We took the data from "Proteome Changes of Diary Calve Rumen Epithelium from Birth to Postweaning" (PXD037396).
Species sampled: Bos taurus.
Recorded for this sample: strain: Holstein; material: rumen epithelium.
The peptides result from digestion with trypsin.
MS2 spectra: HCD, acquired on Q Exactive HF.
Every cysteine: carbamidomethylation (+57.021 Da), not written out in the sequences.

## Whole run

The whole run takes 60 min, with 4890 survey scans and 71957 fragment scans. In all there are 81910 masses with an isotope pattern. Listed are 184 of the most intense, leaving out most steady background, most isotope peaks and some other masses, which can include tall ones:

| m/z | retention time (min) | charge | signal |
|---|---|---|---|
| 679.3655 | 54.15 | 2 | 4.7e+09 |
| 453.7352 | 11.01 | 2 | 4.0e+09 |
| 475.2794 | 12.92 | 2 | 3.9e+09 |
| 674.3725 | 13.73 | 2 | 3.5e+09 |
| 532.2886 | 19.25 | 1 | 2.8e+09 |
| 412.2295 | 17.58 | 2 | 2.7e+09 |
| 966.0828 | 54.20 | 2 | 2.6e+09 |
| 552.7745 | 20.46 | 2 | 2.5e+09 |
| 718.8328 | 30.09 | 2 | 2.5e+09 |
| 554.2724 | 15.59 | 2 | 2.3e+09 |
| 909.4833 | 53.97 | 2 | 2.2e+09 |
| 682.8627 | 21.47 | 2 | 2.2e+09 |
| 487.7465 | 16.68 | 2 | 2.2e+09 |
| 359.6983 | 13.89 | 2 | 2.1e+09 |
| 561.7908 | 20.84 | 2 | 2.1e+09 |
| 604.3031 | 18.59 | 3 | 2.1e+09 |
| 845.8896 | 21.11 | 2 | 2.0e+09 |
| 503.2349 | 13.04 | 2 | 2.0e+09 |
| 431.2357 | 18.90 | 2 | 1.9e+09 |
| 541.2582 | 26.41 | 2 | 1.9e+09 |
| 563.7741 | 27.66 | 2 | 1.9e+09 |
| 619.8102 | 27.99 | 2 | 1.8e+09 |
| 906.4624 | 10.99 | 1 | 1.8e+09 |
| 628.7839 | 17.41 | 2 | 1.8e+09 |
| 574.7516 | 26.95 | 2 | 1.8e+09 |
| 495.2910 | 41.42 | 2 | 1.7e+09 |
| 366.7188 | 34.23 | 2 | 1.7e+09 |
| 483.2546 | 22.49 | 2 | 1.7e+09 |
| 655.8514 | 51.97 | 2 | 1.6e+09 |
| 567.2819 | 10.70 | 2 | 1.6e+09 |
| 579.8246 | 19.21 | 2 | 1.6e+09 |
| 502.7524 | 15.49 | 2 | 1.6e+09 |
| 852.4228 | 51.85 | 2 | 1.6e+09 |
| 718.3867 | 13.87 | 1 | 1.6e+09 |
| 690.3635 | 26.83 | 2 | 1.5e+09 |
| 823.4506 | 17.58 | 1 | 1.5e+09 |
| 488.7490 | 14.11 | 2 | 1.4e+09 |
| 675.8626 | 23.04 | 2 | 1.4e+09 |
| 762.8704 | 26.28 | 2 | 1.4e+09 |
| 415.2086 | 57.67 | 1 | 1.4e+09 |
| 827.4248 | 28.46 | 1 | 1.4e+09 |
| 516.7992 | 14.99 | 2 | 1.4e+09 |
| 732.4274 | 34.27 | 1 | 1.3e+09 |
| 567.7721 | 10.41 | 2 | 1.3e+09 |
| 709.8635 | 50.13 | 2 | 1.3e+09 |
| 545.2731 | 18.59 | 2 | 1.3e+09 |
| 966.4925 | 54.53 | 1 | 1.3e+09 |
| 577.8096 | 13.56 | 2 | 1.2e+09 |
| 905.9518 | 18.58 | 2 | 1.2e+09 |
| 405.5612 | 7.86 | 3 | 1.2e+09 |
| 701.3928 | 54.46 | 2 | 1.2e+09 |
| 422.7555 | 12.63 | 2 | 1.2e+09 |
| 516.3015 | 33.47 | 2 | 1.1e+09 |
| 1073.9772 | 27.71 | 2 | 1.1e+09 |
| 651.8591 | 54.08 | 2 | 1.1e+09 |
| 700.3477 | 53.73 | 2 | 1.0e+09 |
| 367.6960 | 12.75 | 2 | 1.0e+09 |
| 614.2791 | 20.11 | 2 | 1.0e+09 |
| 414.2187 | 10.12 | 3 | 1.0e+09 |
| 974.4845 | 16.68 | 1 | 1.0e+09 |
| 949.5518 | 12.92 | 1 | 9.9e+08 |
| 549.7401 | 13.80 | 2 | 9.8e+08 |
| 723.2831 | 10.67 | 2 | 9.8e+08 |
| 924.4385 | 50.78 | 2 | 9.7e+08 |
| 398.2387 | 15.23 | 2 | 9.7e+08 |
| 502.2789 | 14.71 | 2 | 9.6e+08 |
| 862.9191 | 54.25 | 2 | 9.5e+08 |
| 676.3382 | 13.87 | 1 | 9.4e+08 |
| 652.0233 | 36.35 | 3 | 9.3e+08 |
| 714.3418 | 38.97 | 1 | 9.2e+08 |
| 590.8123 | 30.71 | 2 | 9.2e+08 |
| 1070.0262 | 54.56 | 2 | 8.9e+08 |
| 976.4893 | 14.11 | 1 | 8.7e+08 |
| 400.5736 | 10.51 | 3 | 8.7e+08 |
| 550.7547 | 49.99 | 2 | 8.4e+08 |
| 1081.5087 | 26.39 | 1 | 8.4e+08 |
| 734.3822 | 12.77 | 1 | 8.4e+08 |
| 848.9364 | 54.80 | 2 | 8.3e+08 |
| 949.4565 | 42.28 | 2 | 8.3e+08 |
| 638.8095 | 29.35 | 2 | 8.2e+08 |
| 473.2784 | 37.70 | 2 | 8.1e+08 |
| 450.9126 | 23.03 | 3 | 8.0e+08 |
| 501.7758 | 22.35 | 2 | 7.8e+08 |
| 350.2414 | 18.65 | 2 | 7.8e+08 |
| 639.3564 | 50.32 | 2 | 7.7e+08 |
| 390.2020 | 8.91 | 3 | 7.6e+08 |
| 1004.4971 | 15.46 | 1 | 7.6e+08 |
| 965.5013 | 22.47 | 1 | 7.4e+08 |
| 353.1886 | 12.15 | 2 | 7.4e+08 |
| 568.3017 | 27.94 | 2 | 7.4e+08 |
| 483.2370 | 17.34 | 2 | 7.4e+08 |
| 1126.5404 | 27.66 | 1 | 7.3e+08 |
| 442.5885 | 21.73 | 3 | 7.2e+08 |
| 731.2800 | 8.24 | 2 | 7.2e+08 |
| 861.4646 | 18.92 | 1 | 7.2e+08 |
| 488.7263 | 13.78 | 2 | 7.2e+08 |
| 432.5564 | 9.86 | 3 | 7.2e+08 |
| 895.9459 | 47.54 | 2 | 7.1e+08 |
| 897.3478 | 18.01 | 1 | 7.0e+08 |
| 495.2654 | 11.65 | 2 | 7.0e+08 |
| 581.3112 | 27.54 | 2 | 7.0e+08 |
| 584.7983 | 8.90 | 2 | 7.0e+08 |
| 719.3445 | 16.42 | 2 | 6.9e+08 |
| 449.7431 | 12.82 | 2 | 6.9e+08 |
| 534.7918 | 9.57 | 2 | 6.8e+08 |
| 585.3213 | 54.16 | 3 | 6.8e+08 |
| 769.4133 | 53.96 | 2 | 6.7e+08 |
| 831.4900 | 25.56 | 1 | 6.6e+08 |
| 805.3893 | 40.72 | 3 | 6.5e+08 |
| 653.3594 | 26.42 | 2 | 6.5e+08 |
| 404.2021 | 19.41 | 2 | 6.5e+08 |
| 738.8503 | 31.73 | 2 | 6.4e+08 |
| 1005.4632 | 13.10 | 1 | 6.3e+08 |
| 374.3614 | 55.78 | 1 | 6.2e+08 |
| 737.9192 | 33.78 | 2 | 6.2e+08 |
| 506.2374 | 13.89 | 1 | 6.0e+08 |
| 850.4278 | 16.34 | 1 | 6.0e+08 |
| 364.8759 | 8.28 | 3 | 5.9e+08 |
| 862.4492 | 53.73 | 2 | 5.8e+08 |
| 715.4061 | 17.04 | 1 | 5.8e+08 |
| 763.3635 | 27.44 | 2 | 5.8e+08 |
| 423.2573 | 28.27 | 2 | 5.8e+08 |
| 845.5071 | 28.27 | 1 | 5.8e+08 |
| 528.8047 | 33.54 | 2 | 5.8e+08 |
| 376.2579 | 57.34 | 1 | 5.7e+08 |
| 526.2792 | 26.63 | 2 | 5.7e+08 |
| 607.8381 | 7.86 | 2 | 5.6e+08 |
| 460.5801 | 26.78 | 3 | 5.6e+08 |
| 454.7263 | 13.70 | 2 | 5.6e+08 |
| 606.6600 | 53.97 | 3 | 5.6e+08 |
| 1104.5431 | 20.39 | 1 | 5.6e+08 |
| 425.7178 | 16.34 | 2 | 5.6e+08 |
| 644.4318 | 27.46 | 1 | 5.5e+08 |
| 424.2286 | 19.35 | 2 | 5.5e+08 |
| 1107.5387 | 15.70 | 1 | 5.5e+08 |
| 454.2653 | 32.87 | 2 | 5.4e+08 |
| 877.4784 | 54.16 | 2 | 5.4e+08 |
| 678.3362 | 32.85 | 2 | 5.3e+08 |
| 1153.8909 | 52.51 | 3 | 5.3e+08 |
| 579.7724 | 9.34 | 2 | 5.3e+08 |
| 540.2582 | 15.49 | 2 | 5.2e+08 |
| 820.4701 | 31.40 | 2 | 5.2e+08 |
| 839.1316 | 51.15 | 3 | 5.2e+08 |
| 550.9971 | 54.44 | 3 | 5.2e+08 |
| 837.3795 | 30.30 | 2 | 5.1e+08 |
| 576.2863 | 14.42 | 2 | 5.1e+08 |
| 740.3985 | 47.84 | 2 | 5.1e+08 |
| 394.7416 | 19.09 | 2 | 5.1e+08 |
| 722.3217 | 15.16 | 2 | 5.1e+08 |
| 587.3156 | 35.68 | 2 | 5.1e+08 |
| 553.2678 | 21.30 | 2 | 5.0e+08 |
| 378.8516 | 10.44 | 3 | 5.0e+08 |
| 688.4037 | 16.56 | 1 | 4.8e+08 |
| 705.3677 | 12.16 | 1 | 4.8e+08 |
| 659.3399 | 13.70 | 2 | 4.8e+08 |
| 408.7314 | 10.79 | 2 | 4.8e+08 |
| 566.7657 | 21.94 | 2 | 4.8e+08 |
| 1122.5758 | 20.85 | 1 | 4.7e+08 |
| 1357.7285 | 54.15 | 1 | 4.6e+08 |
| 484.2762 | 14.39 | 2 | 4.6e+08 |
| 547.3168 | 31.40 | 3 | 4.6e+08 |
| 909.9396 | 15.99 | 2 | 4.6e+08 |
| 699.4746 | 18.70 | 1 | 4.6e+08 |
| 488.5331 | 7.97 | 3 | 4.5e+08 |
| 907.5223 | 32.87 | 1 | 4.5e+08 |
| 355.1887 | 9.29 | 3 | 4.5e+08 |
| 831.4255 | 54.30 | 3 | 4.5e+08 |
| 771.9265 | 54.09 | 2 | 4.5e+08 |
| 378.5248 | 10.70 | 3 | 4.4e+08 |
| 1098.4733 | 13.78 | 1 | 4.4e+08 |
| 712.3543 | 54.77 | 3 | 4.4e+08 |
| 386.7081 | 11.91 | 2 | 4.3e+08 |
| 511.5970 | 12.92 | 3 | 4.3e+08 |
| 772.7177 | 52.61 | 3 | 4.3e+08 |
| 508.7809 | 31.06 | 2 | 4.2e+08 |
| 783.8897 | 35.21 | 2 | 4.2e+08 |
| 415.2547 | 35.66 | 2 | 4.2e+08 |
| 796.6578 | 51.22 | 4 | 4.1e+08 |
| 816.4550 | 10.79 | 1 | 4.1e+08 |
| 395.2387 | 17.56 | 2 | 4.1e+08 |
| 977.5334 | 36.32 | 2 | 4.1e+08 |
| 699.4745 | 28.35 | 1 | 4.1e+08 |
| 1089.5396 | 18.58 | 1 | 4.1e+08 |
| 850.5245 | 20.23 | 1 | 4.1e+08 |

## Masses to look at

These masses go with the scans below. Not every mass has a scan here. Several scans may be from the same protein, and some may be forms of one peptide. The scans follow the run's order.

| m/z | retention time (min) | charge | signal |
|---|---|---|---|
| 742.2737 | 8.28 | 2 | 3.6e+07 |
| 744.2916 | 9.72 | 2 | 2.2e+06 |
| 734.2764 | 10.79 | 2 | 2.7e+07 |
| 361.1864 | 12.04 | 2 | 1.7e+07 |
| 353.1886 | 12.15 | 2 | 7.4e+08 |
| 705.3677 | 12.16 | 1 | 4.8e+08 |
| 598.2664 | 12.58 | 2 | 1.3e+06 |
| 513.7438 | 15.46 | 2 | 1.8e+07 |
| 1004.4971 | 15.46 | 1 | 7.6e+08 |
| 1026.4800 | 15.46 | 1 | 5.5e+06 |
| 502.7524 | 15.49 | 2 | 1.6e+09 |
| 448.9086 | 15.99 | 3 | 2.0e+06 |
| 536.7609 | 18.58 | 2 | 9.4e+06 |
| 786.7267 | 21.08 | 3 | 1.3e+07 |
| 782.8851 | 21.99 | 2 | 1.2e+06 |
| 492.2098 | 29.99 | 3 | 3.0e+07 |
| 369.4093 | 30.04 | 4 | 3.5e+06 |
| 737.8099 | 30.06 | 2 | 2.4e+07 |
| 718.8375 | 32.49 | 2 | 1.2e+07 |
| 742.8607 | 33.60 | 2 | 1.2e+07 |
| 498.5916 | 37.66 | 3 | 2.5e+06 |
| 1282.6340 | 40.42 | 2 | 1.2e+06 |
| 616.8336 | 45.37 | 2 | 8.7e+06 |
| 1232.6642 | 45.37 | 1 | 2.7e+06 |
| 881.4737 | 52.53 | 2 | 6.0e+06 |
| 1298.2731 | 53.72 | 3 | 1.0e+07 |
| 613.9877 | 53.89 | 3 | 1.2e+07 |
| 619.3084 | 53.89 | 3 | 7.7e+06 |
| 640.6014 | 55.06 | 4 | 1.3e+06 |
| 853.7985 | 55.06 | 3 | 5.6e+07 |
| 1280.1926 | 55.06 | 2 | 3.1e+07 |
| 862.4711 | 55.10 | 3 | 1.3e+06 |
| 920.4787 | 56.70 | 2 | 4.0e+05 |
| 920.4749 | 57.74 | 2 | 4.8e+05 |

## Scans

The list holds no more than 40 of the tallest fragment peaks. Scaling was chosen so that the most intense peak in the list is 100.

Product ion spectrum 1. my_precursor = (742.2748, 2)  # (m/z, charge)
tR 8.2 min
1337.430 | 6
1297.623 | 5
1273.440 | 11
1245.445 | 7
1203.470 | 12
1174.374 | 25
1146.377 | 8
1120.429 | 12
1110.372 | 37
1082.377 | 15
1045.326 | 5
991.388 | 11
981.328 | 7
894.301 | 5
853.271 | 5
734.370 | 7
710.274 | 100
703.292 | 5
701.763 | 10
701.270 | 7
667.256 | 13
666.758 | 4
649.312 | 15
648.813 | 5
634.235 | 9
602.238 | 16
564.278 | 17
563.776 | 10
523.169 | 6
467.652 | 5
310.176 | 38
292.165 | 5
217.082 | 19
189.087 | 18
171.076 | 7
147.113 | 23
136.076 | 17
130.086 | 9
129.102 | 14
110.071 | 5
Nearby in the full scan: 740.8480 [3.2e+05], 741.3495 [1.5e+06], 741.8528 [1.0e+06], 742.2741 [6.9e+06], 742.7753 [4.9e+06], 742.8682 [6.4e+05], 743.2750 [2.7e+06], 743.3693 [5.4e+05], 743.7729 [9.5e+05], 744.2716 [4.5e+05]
Ions assigned: none made
Candidate: unidentified

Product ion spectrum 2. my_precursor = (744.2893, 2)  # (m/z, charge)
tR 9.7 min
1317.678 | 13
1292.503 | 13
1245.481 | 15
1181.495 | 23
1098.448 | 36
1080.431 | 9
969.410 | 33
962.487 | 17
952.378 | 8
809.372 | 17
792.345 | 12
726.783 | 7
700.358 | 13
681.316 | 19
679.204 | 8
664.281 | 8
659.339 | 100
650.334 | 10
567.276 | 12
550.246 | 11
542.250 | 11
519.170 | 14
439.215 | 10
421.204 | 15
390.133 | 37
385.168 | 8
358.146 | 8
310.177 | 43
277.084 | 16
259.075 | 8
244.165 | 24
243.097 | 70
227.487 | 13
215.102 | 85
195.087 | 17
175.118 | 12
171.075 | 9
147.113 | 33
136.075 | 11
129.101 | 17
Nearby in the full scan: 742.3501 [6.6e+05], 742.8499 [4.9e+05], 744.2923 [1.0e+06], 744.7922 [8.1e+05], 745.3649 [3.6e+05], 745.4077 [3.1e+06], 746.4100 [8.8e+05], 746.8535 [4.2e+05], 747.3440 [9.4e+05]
Ions assigned: 129.101 [y(1)-H2O+] | 136.075 [imm Y] | 147.113 [y(1)+] | 215.102 [a(2)+] | 243.097 [b(2)+] | 259.075 [int EM(ox)-H2O] | 277.084 [int EM(ox)] | 310.177 [y(2)+] | 390.133 [b(3)+] | 421.204 [y(3)-H2O+] | 439.215 [y(3)+] | 519.170 [b(4)+] | 550.246 [y(4)-NH3+] | 567.276 [y(4)+] | 664.281 [y(5)-NH3+] | 679.204 [b(5)+] | 681.316 [y(5)+] | 792.345 [y(6)-NH3+] | 809.372 [y(6)+] | 952.378 [y(7)-NH3+] | 969.410 [y(7)+] | 1080.431 [y(8)-H2O+] | 1098.448 [y(8)+] | 1245.481 [y(9)+]
Candidate: (+26)-SEM(ox)ECQNQEYK
ID confidence: highly likely
Next best: none

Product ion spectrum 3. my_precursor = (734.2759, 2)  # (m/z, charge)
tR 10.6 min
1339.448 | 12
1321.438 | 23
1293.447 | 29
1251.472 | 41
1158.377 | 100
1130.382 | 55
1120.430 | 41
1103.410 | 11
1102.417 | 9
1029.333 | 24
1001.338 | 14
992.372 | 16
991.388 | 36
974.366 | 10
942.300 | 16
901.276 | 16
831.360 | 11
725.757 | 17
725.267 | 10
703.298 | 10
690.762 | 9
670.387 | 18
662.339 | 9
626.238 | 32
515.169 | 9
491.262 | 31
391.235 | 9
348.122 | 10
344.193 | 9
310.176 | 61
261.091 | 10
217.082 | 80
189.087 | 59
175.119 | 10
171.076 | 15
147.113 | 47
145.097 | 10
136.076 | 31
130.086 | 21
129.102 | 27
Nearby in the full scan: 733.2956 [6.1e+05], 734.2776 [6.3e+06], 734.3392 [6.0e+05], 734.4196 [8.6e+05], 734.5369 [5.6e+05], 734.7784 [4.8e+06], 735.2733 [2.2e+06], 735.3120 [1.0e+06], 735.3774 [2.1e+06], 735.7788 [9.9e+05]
Ions assigned: none made
Candidate: no reliable match

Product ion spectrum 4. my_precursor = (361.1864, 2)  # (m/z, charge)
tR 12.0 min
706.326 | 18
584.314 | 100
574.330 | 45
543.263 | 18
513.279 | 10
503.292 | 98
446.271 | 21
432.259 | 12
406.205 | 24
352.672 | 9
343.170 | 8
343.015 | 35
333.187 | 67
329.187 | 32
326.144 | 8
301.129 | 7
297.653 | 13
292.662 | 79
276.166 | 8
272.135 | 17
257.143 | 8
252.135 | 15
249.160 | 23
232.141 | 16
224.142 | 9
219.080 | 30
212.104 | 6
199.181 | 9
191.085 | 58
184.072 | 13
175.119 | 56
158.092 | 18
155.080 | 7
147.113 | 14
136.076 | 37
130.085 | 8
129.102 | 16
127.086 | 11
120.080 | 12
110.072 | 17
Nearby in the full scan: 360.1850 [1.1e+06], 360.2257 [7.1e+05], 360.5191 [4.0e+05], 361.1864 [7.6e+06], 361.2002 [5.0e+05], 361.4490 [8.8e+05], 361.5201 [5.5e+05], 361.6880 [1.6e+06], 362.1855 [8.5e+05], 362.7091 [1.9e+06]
Ions assigned: 155.080 [b(2)-CH4SO+] | 158.092 [y(1)-NH3+] | 175.119 [y(1)+] | 191.085 [a(2)+] | 212.104 [b(3)-CH4SO+] | 219.080 [b(2)+] | 276.166 [y(2)+] | 329.187 [parent-CH4SO++] | 333.187 [y(3)+] | 352.672 [parent-NH3++] | 446.271 [y(4)+] | 503.292 [y(5)+] | 574.330 [y(6)+]
Candidate: M(ox)AGIGTR
ID confidence: almost certain
Next best: none

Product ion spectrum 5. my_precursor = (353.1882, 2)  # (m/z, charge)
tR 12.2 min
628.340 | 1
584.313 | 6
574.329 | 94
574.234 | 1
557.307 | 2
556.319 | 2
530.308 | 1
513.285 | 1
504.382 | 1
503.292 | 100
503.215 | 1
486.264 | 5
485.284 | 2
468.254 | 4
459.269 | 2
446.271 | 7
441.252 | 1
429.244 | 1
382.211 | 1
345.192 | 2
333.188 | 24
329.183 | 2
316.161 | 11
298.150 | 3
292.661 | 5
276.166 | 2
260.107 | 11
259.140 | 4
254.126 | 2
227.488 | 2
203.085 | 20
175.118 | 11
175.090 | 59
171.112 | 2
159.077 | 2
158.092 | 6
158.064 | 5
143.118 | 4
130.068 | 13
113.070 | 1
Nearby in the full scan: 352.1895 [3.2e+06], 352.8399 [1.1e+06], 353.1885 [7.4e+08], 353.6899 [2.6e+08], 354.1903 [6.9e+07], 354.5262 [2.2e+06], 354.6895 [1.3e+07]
Compared with scan 4, the neutral mass is about 16.00 Da lighter. Shared peaks include that scan's y(1)+, y(2)+, y(3)+, y(4)+, y(5)+ and y(6)+. Shifted by that mass: that scan's b(2)+ to 203.085.
Ions assigned: 143.118 [int GI-CO] | 158.092 [y(1)-NH3+] | 159.077 [int GT] | 171.112 [int GI] | 175.090 [a(2)+] | 175.118 [y(1)+] | 203.085 [b(2)+] | 259.140 [y(2)-NH3+] | 260.107 [b(3)+] | 276.166 [y(2)+] | 316.161 [y(3)-NH3+] | 329.183 [int GIGT] | 333.188 [y(3)+] | 429.244 [y(4)-NH3+] | 446.271 [y(4)+] | 485.284 [y(5)-H2O+] | 486.264 [y(5)-NH3+] | 503.292 [y(5)+] | 556.319 [y(6)-H2O+] | 557.307 [y(6)-NH3+] | 574.329 [y(6)+]
Candidate: MAGIGTR
ID confidence: almost certain
Next best: none

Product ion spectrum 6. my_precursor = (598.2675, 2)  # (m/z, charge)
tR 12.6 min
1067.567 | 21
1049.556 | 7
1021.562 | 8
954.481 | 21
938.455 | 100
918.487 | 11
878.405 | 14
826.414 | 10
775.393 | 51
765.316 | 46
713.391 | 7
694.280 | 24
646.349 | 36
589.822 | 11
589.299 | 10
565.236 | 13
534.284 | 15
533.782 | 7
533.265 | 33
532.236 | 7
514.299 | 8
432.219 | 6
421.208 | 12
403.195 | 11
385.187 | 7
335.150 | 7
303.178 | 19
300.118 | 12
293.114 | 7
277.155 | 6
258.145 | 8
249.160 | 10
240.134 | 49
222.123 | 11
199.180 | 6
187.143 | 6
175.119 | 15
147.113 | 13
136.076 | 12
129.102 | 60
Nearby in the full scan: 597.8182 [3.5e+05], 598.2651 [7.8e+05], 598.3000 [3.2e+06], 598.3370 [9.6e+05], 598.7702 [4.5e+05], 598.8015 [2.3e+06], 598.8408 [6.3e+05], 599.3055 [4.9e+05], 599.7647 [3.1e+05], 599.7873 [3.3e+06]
Ions assigned: 175.119 [y(1)+] | 300.118 [b(3)-H2O+] | 335.150 [y(2)+] | 565.236 [y(4)+] | 694.280 [y(5)+] | 765.316 [y(6)+] | 878.405 [y(7)+]
Candidate: ESTLAETECR
ID confidence: almost certain
Next best: none

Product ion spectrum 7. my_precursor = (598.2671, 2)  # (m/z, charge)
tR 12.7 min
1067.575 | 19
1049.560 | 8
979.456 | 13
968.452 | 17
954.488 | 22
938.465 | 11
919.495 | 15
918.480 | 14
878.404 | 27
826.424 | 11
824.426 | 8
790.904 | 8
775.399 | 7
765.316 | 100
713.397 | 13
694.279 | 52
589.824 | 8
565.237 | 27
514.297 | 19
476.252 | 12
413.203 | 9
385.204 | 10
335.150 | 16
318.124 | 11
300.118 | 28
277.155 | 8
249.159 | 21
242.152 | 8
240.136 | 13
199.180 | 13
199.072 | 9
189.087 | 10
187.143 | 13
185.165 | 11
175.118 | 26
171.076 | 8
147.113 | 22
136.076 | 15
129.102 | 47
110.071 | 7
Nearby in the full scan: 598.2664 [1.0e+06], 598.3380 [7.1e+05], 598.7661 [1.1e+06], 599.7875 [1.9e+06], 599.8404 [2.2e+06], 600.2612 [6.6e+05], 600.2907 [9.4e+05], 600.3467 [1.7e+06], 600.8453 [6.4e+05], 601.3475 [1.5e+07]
Same precursor as scan 6 and at about the same time. The peaks in common include scan 6's y(1)+, y(2)+, y(4)+, y(5)+, y(6)+ and y(7)+.
Ions assigned: 175.118 [y(1)+] | 189.087 [a(2)+] | 199.072 [b(2)-H2O+] | 300.118 [b(3)-H2O+] | 318.124 [b(3)+] | 335.150 [y(2)+] | 413.203 [b(4)-H2O+] | 565.237 [y(4)+] | 694.279 [y(5)+] | 765.316 [y(6)+] | 878.404 [y(7)+] | 979.456 [y(8)+]
Candidate: ESTLAETECR
ID confidence: almost certain
Next best: none

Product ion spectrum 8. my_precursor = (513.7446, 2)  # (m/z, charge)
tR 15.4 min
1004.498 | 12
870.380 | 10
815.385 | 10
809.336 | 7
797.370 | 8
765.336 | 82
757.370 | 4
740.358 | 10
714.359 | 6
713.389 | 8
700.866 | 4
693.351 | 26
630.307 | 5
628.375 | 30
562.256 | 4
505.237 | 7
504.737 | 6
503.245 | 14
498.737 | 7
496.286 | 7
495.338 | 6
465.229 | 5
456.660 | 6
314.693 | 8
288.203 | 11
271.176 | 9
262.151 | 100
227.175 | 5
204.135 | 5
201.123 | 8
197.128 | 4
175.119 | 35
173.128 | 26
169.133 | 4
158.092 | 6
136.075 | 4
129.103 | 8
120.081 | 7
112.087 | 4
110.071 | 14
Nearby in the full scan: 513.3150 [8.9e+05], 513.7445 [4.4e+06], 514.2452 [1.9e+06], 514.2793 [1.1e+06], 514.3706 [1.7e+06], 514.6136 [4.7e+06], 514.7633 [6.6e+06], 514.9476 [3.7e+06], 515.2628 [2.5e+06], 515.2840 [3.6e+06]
Ions assigned: 112.087 [imm R-NH3] | 158.092 [y(1)-NH3+] | 173.128 [a(2)+] | 175.119 [y(1)+] | 201.123 [b(2)+] | 227.175 [int LL] | 262.151 [y(2)+] | 465.229 [b(4)+] | 504.737 [parent-H2O++] | 505.237 [y(4)+] | 562.256 [y(5)+] | 765.336 [b(7)+] | 809.336 [y(7)-NH3+]
Candidate: SLLEGQDSR plus a sodium ion in place of a proton (+21.982 Da), site not determined
ID confidence: highly likely
Next best: none

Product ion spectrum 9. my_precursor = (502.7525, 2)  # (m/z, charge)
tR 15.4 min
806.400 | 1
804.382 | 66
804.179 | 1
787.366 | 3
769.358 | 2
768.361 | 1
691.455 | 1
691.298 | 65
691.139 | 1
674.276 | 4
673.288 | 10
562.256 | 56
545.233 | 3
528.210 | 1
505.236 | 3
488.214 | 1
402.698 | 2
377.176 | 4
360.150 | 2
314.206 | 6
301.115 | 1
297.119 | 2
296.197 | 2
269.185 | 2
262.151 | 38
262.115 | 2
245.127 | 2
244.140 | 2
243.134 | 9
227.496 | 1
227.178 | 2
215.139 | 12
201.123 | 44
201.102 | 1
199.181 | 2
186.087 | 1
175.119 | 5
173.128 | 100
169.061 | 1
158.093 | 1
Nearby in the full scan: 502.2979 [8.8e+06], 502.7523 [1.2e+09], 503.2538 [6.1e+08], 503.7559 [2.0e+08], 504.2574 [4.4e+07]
Compared with scan 8, this peptide measures about 21.98 Da lighter. Recurring here: scan 8's b(2)+, y(1)+, y(2)+, y(4)+ and y(5)+.
Ions assigned: 158.093 [y(1)-NH3+] | 173.128 [a(2)+] | 175.119 [y(1)+] | 186.087 [int GQ] | 201.123 [b(2)+] | 215.139 [int LE-CO] | 243.134 [int LE] | 244.140 [y(2)-H2O+] | 245.127 [y(2)-NH3+] | 262.151 [y(2)+] | 296.197 [b(3)-H2O+] | 301.115 [int GQD] | 314.206 [b(3)+] | 360.150 [y(3)-NH3+] | 377.176 [y(3)+] | 402.698 [y(7)++] | 488.214 [y(4)-NH3+] | 505.236 [y(4)+] | 545.233 [y(5)-NH3+] | 562.256 [y(5)+] | 673.288 [y(6)-H2O+] | 674.276 [y(6)-NH3+] | 691.298 [y(6)+] | 804.382 [y(7)+]
Candidate: SLLEGQDSR
ID confidence: almost certain
Next best: none

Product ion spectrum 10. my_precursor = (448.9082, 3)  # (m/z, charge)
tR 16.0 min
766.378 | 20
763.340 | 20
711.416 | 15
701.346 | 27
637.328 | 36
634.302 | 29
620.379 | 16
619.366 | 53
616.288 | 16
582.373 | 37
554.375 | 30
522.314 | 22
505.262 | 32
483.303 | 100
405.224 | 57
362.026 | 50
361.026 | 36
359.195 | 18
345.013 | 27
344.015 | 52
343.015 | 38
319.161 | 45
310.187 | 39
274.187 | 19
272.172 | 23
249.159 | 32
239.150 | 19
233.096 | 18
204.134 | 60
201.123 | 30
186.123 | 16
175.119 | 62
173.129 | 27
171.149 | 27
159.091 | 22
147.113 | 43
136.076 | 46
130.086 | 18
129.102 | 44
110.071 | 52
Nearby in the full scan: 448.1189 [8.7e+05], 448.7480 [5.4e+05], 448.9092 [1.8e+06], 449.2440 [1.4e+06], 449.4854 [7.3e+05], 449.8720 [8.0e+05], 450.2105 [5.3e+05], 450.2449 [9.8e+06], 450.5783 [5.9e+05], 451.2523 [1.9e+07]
Ions assigned: 129.102 [y(1)-H2O+] | 130.086 [y(1)-NH3+] | 147.113 [y(1)+] | 186.123 [y(2)-H2O+] | 204.134 [y(2)+] | 239.150 [b(2)-NH3+] | 319.161 [y(3)+] | 483.303 [b(4)+] | 505.262 [y(5)+] | 554.375 [a(5)+] | 582.373 [b(5)+] | 616.288 [y(6)-H2O+] | 634.302 [y(6)+] | 711.416 [b(6)+] | 763.340 [y(7)+]
Candidate: VRINVEESVDGK
ID confidence: almost certain
Next best: none

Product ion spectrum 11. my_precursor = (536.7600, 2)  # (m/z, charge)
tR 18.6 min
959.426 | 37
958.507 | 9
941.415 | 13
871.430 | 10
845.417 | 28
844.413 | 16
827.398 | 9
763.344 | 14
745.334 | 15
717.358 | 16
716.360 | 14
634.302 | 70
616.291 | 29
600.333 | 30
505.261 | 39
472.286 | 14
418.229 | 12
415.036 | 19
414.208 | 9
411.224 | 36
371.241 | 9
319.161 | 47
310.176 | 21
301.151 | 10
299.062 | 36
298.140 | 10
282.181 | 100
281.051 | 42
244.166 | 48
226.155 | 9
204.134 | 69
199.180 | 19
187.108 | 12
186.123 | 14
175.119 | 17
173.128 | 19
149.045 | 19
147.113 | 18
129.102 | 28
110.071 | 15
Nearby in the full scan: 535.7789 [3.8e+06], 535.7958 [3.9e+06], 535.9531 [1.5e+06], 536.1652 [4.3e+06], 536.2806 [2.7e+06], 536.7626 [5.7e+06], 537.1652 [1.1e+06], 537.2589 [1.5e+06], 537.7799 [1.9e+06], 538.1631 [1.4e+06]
Against scan 10, this peptide measures about 272.20 Da lighter. Recurring here: scan 10's y(1)+, y(2)+, y(3)+, y(5)+, y(6)+ and y(7)+. Moved by the same mass: that scan's b(5)+ to 310.176 (b(3)+ here).
Ions assigned: 129.102 [y(1)-H2O+] | 147.113 [y(1)+] | 186.123 [y(2)-H2O+] | 187.108 [y(2)-NH3+] | 204.134 [y(2)+] | 282.181 [a(3)+] | 301.151 [y(3)-H2O+] | 310.176 [b(3)+] | 319.161 [y(3)+] | 418.229 [y(4)+] | 505.261 [y(5)+] | 616.291 [y(6)-H2O+] | 634.302 [y(6)+] | 745.334 [y(7)-H2O+] | 763.344 [y(7)+] | 941.415 [y(9)-H2O+] | 959.426 [y(9)+]
Candidate: IN(-nh3)VEESVDGK
ID confidence: more likely than not
Next best: none

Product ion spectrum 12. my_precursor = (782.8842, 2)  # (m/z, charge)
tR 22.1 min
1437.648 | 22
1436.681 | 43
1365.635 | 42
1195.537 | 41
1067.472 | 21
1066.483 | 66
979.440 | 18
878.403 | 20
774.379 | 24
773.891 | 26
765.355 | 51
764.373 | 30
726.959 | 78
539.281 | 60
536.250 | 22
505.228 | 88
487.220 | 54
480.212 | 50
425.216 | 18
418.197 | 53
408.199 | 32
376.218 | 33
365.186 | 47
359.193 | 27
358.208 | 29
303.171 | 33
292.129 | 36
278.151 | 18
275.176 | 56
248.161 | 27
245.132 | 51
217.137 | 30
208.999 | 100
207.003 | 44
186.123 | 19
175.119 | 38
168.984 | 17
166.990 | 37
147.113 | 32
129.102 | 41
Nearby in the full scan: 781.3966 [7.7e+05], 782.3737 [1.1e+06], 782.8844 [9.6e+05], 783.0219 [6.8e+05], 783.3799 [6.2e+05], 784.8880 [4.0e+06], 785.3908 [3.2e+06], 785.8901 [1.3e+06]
Relative to scan 7, this peptide measures about 369.23 Da heavier. The peaks in common include that scan's y(1)+, y(7)+ and y(8)+.
Ions assigned: 175.119 [y(1)+] | 773.891 [parent-H2O++] | 774.379 [parent-NH3++] | 878.403 [y(7)+] | 979.440 [y(8)+] | 1066.483 [y(9)+] | 1195.537 [y(10)+] | 1365.635 [y(12)+] | 1436.681 [y(13)+]
Candidate: KAGLESTLAETECR
ID confidence: almost certain
Next best: none

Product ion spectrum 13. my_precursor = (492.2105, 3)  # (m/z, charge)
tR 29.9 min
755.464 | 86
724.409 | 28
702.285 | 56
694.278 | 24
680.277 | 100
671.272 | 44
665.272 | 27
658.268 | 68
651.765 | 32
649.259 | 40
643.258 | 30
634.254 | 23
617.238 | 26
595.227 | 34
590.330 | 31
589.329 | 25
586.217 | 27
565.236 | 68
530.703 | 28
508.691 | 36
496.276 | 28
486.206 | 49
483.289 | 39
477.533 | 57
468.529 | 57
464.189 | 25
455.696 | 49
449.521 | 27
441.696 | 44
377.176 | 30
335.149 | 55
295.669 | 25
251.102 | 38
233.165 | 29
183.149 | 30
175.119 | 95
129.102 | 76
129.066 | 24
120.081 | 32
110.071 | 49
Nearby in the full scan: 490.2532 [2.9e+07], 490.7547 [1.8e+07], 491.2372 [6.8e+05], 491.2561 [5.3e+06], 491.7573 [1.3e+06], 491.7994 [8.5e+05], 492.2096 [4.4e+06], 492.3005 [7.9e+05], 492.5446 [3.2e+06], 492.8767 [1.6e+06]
Compared with scan 6, this peptide measures about 279.09 Da heavier. Shared peaks include scan 6's y(1)+, y(2)+, y(4)+ and y(5)+.
Ions assigned: 129.066 [b(2)+] | 175.119 [y(1)+] | 335.149 [y(2)+] | 449.521 [y(11)+++] | 464.189 [y(3)+] | 468.529 [y(12)+++] | 486.206 [parent-H2O+++] | 565.236 [y(4)+] | 617.238 [y(10)++] | 665.272 [y(11)-NH3++] | 694.278 [y(5)+] | 702.285 [y(12)++]
Candidate: AGLESTLAETECR plus a calcium ion in place of two protons (+37.947 Da), site not determined
ID confidence: highly likely
Next best: none

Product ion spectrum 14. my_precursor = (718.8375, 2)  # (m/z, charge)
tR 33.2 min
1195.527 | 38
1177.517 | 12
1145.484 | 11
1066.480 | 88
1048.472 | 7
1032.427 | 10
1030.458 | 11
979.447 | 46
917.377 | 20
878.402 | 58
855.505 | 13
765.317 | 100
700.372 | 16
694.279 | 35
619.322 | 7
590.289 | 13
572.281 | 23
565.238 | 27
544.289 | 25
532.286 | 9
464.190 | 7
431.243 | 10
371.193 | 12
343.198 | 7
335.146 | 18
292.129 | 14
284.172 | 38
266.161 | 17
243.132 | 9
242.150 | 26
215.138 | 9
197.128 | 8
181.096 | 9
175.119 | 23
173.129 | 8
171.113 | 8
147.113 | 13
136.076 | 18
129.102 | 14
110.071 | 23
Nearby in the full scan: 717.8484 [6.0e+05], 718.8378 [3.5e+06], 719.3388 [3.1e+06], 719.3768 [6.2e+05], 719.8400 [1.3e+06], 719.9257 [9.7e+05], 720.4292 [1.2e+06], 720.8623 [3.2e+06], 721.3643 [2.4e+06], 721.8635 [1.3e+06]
Against scan 13, this peptide measures about 37.95 Da lighter. Recurring here: that scan's y(1)+, y(2)+, y(3)+, y(4)+ and y(5)+.
Ions assigned: 171.113 [int GL] | 175.119 [y(1)+] | 197.128 [int TL-H2O] | 215.138 [int TL] | 242.150 [b(3)+] | 243.132 [int LE] | 335.146 [y(2)+] | 343.198 [a(4)+] | 371.193 [b(4)+] | 464.190 [y(3)+] | 565.238 [y(4)+] | 694.279 [y(5)+] | 765.317 [y(6)+] | 878.402 [y(7)+] | 979.447 [y(8)+] | 1048.472 [y(9)-H2O+] | 1066.480 [y(9)+] | 1177.517 [y(10)-H2O+] | 1195.527 [y(10)+]
Candidate: AGLESTLAETECR
ID confidence: almost certain
Next best: none

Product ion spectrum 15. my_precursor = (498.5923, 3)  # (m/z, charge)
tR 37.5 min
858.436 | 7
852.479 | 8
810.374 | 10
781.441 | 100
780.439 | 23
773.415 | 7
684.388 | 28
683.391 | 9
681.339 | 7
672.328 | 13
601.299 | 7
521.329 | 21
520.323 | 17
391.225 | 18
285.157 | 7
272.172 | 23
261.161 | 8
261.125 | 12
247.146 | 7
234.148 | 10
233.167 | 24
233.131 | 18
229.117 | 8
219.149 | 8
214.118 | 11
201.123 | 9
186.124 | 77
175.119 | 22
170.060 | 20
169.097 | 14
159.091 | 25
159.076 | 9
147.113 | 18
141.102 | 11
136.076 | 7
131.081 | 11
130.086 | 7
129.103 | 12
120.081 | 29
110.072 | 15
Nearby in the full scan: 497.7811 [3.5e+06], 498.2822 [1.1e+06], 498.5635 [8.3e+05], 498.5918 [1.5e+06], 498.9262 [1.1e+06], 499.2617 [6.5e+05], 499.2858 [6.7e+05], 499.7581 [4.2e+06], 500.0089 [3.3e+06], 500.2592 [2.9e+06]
Ions assigned: 110.072 [imm H] | 120.081 [imm F] | 129.103 [y(1)-H2O+] | 130.086 [y(1)-NH3+] | 147.113 [y(1)+] | 233.167 [a(2)+] | 261.161 [b(2)+] | 601.299 [y(5)+] | 672.328 [y(6)+] | 858.436 [y(8)+]
Candidate: IFVEFSVASETHK
ID confidence: highly likely
Next best: none

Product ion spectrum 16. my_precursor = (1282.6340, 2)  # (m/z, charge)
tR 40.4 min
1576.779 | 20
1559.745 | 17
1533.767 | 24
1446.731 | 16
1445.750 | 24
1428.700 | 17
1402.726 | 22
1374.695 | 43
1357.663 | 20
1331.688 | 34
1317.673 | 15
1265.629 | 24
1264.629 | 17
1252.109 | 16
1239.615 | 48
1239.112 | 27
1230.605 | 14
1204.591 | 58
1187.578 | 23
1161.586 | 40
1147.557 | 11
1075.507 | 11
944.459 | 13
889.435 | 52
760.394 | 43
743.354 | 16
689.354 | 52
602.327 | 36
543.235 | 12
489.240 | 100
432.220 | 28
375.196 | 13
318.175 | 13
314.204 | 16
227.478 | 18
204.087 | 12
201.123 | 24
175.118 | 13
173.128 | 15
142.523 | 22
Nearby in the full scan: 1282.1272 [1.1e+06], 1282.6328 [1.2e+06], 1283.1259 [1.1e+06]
Ions assigned: 173.128 [a(2)+] | 201.123 [b(2)+] | 314.204 [b(3)+] | 318.175 [y(4)+] | 375.196 [y(5)+] | 432.220 [y(6)+] | 489.240 [y(7)+] | 602.327 [y(8)+] | 689.354 [y(9)+] | 743.354 [b(7)+] | 760.394 [y(10)+] | 889.435 [y(11)+]
Candidate: SLLEGQDSRMAGIGTREASLGGGGGGK at M+3
ID confidence: more likely than not
Next best: SLLEGQ(deam)DSRMAGIGTREASLGGGGGGK at M+2 [less likely]
A deamidated peptide is hard to tell from a heavier isotope of the unmodified one.

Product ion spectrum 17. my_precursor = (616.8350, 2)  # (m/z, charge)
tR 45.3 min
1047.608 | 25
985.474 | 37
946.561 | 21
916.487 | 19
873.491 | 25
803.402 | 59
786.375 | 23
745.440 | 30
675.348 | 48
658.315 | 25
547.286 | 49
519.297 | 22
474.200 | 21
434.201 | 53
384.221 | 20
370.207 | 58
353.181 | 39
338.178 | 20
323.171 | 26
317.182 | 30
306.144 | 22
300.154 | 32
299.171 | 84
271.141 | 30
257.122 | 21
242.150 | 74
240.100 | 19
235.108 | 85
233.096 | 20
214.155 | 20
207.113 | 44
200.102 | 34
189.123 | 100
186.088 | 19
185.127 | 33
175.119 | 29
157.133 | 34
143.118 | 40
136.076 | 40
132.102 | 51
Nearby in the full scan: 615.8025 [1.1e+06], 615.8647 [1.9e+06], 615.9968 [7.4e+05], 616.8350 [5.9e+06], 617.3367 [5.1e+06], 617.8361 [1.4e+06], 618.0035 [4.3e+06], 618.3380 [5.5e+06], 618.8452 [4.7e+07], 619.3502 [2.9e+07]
Ions assigned: 132.102 [y(1)+] | 136.076 [imm Y] | 186.088 [int QG] | 189.123 [y(2)+] | 200.102 [int AQ] | 207.113 [a(2)+] | 214.155 [int QL-CO] | 235.108 [b(2)+] | 242.150 [int QL] | 257.122 [int QQ] | 271.141 [int AAQ] | 299.171 [y(3)-H2O+] | 300.154 [y(3)-NH3+] | 306.144 [b(3)+] | 317.182 [y(3)+] | 370.207 [int QLQ] | 384.221 [int AAQL] | 434.201 [b(4)+] | 547.286 [b(5)+] | 658.315 [b(6)-NH3+] | 675.348 [b(6)+] | 786.375 [b(7)-NH3+] | 803.402 [b(7)+] | 916.487 [b(8)+]
Candidate: YAAQLQQIQGL
ID confidence: almost certain
Next best: none

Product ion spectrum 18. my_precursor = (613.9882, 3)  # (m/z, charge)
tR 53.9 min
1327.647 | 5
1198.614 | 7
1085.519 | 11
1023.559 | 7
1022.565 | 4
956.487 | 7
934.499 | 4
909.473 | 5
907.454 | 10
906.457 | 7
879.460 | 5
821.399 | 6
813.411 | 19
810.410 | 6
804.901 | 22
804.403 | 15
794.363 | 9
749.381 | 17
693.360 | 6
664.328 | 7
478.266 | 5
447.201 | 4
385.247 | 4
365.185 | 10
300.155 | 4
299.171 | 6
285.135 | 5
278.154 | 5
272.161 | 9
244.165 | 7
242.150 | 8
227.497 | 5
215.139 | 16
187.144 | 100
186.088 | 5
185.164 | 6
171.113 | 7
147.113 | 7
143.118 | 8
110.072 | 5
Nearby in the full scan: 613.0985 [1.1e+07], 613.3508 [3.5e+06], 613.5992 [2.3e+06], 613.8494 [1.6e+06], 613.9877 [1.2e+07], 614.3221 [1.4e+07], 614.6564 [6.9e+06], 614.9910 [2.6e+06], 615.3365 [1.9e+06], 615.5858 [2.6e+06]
Ions assigned: 143.118 [int GL-CO] | 147.113 [y(1)+] | 171.113 [int GL] | 186.088 [int QG] | 187.144 [a(2)+] | 215.139 [b(2)+] | 242.150 [int LQ] | 278.154 [y(2)+] | 299.171 [int LQG] | 300.155 [int GLE] | 365.185 [y(3)+] | 478.266 [y(4)+] | 664.328 [y(11)++] | 693.360 [y(6)+] | 749.381 [y(13)++] | 804.403 [y(7)-NH3+] | 804.901 [y(14)-NH3++] | 813.411 [y(14)++] | 906.457 [b(8)+] | 934.499 [y(8)+] | 1085.519 [y(9)+] | 1198.614 [y(10)+] | 1327.647 [y(11)+]
Candidate: TLQGLEIELQSQLSMK with a sodium ion in place of a proton (+21.982 Da) (unlocalised)
ID confidence: about even
Next best: TIQGLEIELQSQLSMK plus a sodium ion in place of a proton (+21.982 Da), site not determined [about even]
Leucine and isoleucine cannot be told apart here.

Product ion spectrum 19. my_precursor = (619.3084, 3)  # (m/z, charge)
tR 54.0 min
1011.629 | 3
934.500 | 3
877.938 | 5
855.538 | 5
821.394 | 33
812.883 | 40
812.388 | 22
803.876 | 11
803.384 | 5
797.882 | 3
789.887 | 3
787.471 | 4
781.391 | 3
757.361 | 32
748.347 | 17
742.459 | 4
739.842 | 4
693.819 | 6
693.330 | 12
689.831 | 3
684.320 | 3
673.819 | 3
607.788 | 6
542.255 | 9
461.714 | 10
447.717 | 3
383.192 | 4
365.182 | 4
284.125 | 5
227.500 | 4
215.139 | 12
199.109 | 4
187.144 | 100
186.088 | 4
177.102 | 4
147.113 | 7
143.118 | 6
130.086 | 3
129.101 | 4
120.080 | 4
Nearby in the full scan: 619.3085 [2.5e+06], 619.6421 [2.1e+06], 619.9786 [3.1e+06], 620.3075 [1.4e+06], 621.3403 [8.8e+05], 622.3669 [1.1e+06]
Ions assigned: 129.101 [y(1)-H2O+] | 130.086 [y(1)-NH3+] | 147.113 [y(1)+] | 186.088 [int QG] | 187.144 [a(2)+] | 215.139 [b(2)+] | 365.182 [y(3)+] | 383.192 [b(4)-NH3+] | 607.788 [y(10)++] | 748.347 [y(13)-H2O++] | 757.361 [y(13)++] | 812.388 [y(14)-H2O++] | 812.883 [y(14)-NH3++] | 821.394 [y(14)++] | 877.938 [y(15)++] | 934.500 [y(8)+]
Candidate: TLQGLEIELQSQLSMK and a calcium ion in place of two protons (+37.947 Da), position not fixed by the fragments
ID confidence: less likely
Next best: TIQGLEIELQSQLSMK with a calcium ion in place of two protons (+37.947 Da) (unlocalised) [less likely]
Leucine and isoleucine cannot be told apart here.

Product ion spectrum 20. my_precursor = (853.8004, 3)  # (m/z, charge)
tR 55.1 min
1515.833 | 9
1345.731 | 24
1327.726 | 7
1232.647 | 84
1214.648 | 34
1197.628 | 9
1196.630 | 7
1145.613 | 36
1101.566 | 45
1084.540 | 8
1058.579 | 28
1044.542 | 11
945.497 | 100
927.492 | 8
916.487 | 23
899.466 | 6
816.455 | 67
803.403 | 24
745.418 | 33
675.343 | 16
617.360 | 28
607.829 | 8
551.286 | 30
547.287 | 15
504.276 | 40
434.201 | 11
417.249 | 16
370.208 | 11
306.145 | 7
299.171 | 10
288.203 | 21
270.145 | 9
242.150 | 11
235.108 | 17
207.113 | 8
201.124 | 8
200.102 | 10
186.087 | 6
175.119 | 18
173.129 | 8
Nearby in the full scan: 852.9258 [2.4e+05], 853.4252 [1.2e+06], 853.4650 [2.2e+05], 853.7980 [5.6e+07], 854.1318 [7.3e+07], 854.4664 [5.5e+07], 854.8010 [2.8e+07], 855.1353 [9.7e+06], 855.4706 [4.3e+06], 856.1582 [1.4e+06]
Compared with scan 17, this peptide measures about 1326.72 Da heavier. The peaks in common include that scan's b(2)+, b(3)+, b(4)+, b(5)+, b(6)+, b(7)+ and b(8)+. Shifted by that mass: that scan's y(2)+ to 1515.833 (y(14)+ here).
Ions assigned: 173.129 [int IS-CO] | 175.119 [y(1)+] | 186.087 [int QG] | 200.102 [int AQ] | 201.124 [int IS] | 207.113 [a(2)+] | 235.108 [b(2)+] | 242.150 [int QL] | 288.203 [y(2)+] | 299.171 [int IQG] | 306.145 [b(3)+] | 370.208 [int QLQ] | 417.249 [y(3)+] | 434.201 [b(4)+] | 504.276 [y(4)+] | 547.287 [b(5)+] | 617.360 [y(5)+] | 675.343 [b(6)+] | 745.418 [y(6)+] | 803.403 [b(7)+] | 816.455 [y(7)+] | 899.466 [b(8)-NH3+] | 916.487 [b(8)+] | 927.492 [y(8)-H2O+] | 945.497 [y(8)+] | 1044.542 [b(9)+] | 1058.579 [y(9)+] | 1084.540 [b(10)-NH3+] | 1101.566 [b(10)+] | 1145.613 [y(10)+] | 1196.630 [b(11)-H2O+] | 1197.628 [b(11)-NH3+] | 1214.648 [b(11)+] | 1232.647 [y(11)+] | 1327.726 [b(12)+] | 1345.731 [y(12)+] | 1515.833 [y(14)+]
Candidate: YAAQLQQIQGLISSIEAQLSELR
ID confidence: almost certain
Next best: none

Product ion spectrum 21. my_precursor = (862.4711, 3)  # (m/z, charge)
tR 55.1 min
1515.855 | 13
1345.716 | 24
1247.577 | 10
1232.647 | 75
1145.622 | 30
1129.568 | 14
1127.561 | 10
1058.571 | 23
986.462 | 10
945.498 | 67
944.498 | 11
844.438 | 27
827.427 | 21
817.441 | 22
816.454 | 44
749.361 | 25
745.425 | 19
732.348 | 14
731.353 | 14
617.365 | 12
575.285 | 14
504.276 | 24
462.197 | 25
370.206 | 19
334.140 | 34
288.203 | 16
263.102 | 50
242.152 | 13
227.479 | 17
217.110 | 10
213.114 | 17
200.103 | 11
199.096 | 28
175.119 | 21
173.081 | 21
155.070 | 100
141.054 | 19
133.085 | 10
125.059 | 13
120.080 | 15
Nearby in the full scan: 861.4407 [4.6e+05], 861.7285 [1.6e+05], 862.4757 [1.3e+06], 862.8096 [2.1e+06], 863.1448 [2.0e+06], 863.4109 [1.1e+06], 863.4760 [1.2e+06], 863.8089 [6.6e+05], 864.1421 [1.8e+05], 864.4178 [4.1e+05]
Ions assigned: 175.119 [y(1)+] | 288.203 [y(2)+] | 370.206 [int QLQ] | 504.276 [y(4)+] | 617.365 [y(5)+] | 745.425 [y(6)+] | 816.454 [y(7)+] | 945.498 [y(8)+] | 1058.571 [y(9)+] | 1145.622 [y(10)+] | 1232.647 [y(11)+] | 1345.716 [y(12)+] | 1515.855 [y(14)+]
Candidate: (+26)-YAAQLQQIQGLISSIEAQLSELR
ID confidence: less likely
Next best: none

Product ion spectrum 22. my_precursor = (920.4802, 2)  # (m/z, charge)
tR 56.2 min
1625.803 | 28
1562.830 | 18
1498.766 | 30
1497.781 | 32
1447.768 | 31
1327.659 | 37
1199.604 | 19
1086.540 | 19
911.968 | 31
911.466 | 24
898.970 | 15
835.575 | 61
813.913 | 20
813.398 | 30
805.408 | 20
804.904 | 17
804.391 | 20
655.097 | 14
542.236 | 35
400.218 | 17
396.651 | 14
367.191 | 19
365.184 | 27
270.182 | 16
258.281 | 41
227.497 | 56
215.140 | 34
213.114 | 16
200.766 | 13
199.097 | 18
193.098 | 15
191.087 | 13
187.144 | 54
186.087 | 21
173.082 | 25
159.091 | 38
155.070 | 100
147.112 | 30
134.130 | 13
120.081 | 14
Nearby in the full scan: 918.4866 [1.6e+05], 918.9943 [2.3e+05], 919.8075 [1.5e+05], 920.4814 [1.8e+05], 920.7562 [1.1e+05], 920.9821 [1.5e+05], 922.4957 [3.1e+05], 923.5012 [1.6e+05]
Ions assigned: 147.112 [y(1)+] | 187.144 [a(2)+] | 215.140 [b(2)+] | 365.184 [y(3)+] | 400.218 [b(4)+] | 804.391 [y(7)-NH3+] | 804.904 [y(14)-NH3++] | 805.408 [y(14)-NH3++ iso1] | 813.398 [y(14)++] | 911.466 [parent-H2O++] | 911.968 [parent-NH3++] | 1327.659 [y(11)+] | 1497.781 [y(13)+] | 1562.830 [b(14)+] | 1625.803 [y(14)+]
Candidate: TLQGLEIELQSQLSMK with a sodium ion in place of a proton (+21.982 Da); the site is not settled
ID confidence: less likely
Next best: TIQGLEIELQSQLSMK and a sodium ion in place of a proton (+21.982 Da), position not fixed by the fragments [less likely]
Leucine and isoleucine cannot be told apart here.

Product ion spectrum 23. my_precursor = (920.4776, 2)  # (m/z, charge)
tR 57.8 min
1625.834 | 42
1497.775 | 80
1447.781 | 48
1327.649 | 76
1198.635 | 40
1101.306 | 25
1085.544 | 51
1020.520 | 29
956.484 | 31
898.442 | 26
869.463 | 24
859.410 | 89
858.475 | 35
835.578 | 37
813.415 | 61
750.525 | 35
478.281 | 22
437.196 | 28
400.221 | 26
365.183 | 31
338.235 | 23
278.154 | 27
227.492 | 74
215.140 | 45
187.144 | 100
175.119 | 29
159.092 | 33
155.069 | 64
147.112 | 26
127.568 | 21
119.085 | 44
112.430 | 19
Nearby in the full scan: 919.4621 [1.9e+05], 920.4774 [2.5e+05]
Ions assigned: 147.112 [y(1)+] | 187.144 [a(2)+] | 215.140 [b(2)+] | 278.154 [y(2)+] | 365.183 [y(3)+] | 400.221 [b(4)+] | 813.415 [y(14)++] | 1085.544 [y(9)+] | 1198.635 [y(10)+] | 1327.649 [y(11)+] | 1497.775 [y(13)+] | 1625.834 [y(14)+]
Candidate: TLQGLEIELQSQLSMK and a sodium ion in place of a proton (+21.982 Da), position not fixed by the fragments
ID confidence: about even
Next best: TIQGLEIELQSQLSMK + a sodium ion in place of a proton (+21.982 Da) (site open) [about even]
Leucine and isoleucine cannot be told apart here.

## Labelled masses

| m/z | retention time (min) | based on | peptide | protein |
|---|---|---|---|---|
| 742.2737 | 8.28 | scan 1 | no label | - |
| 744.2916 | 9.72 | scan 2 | (+26)-SEM(ox)ECQNQEYK | KRT15 |
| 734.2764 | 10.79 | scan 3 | no label | - |
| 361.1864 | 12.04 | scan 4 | M(ox)AGIGTR | KRT15 |
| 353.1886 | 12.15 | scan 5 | MAGIGTR | KRT15 |
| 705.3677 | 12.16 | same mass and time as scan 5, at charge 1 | MAGIGTR | KRT15 |
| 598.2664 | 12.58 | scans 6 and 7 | ESTLAETECR | KRT15 |
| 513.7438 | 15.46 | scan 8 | SLLEGQDSR with a sodium ion in place of a proton (+21.982 Da); the site is not settled | KRT15 |
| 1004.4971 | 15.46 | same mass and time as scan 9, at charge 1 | SLLEGQDSR | KRT15 |
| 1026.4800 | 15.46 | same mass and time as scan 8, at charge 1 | SLLEGQDSR and a sodium ion in place of a proton (+21.982 Da), position not fixed by the fragments | KRT15 |
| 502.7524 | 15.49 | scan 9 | SLLEGQDSR | KRT15 |
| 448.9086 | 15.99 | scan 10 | VRINVEESVDGK | KRT15 |
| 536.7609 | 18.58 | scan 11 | IN(-nh3)VEESVDGK (uncertain) | KRT15, if the peptide is right |
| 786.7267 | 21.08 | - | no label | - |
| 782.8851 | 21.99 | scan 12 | KAGLESTLAETECR | KRT15 |
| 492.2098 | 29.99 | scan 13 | AGLESTLAETECR + a calcium ion in place of two protons (+37.947 Da) (site open) | KRT15 |
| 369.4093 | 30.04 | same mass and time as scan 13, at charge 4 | AGLESTLAETECR with a calcium ion in place of two protons (+37.947 Da); the site is not settled | KRT15 |
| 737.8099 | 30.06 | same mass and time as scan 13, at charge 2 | AGLESTLAETECR plus a calcium ion in place of two protons (+37.947 Da), site not determined | KRT15 |
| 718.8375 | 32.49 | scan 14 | AGLESTLAETECR | KRT15 |
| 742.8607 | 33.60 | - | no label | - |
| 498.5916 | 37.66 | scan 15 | IFVEFSVASETHK | PUF60 |
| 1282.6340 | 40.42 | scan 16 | SLLEGQDSRMAGIGTREASLGGGGGGK at M+3 (uncertain) | KRT15 |
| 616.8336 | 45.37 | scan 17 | YAAQLQQIQGL | KRT15 |
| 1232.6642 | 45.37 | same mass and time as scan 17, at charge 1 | YAAQLQQIQGL | KRT15 |
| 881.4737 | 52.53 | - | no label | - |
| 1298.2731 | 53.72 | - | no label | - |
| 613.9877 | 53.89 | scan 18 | TLQGLEIELQSQLSMK with a sodium ion in place of a proton (+21.982 Da) (unlocalised) (I or L uncertain) | KRT15 |
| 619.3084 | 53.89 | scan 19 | TLQGLEIELQSQLSMK plus a calcium ion in place of two protons (+37.947 Da), site not determined (only a guess) | KRT15, if the peptide is right |
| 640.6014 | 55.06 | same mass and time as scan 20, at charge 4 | YAAQLQQIQGLISSIEAQLSELR | KRT15 |
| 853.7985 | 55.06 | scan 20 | YAAQLQQIQGLISSIEAQLSELR | KRT15 |
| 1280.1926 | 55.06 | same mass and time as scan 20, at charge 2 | YAAQLQQIQGLISSIEAQLSELR | KRT15 |
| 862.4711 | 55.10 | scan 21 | (+26)-YAAQLQQIQGLISSIEAQLSELR (only a guess) | KRT15, if the peptide is right |
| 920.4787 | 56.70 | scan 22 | TLQGLEIELQSQLSMK + a sodium ion in place of a proton (+21.982 Da) (site open) (only a guess) | KRT15, if the peptide is right |
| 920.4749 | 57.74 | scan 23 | TLQGLEIELQSQLSMK and a sodium ion in place of a proton (+21.982 Da), position not fixed by the fragments (I or L uncertain) | KRT15 |

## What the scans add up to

- Scans 2, 4, 5, 6, 7, 8, 9, 10, 12, 13, 14, 16, 17, 18, 20 and 23: 11 peptides of KRT15 protein (KRT15, Q17QL7). These scans cover residues 326-388 and 406-444 of its 453 residues. Scans 11, 19, 21 and 22 may belong here too.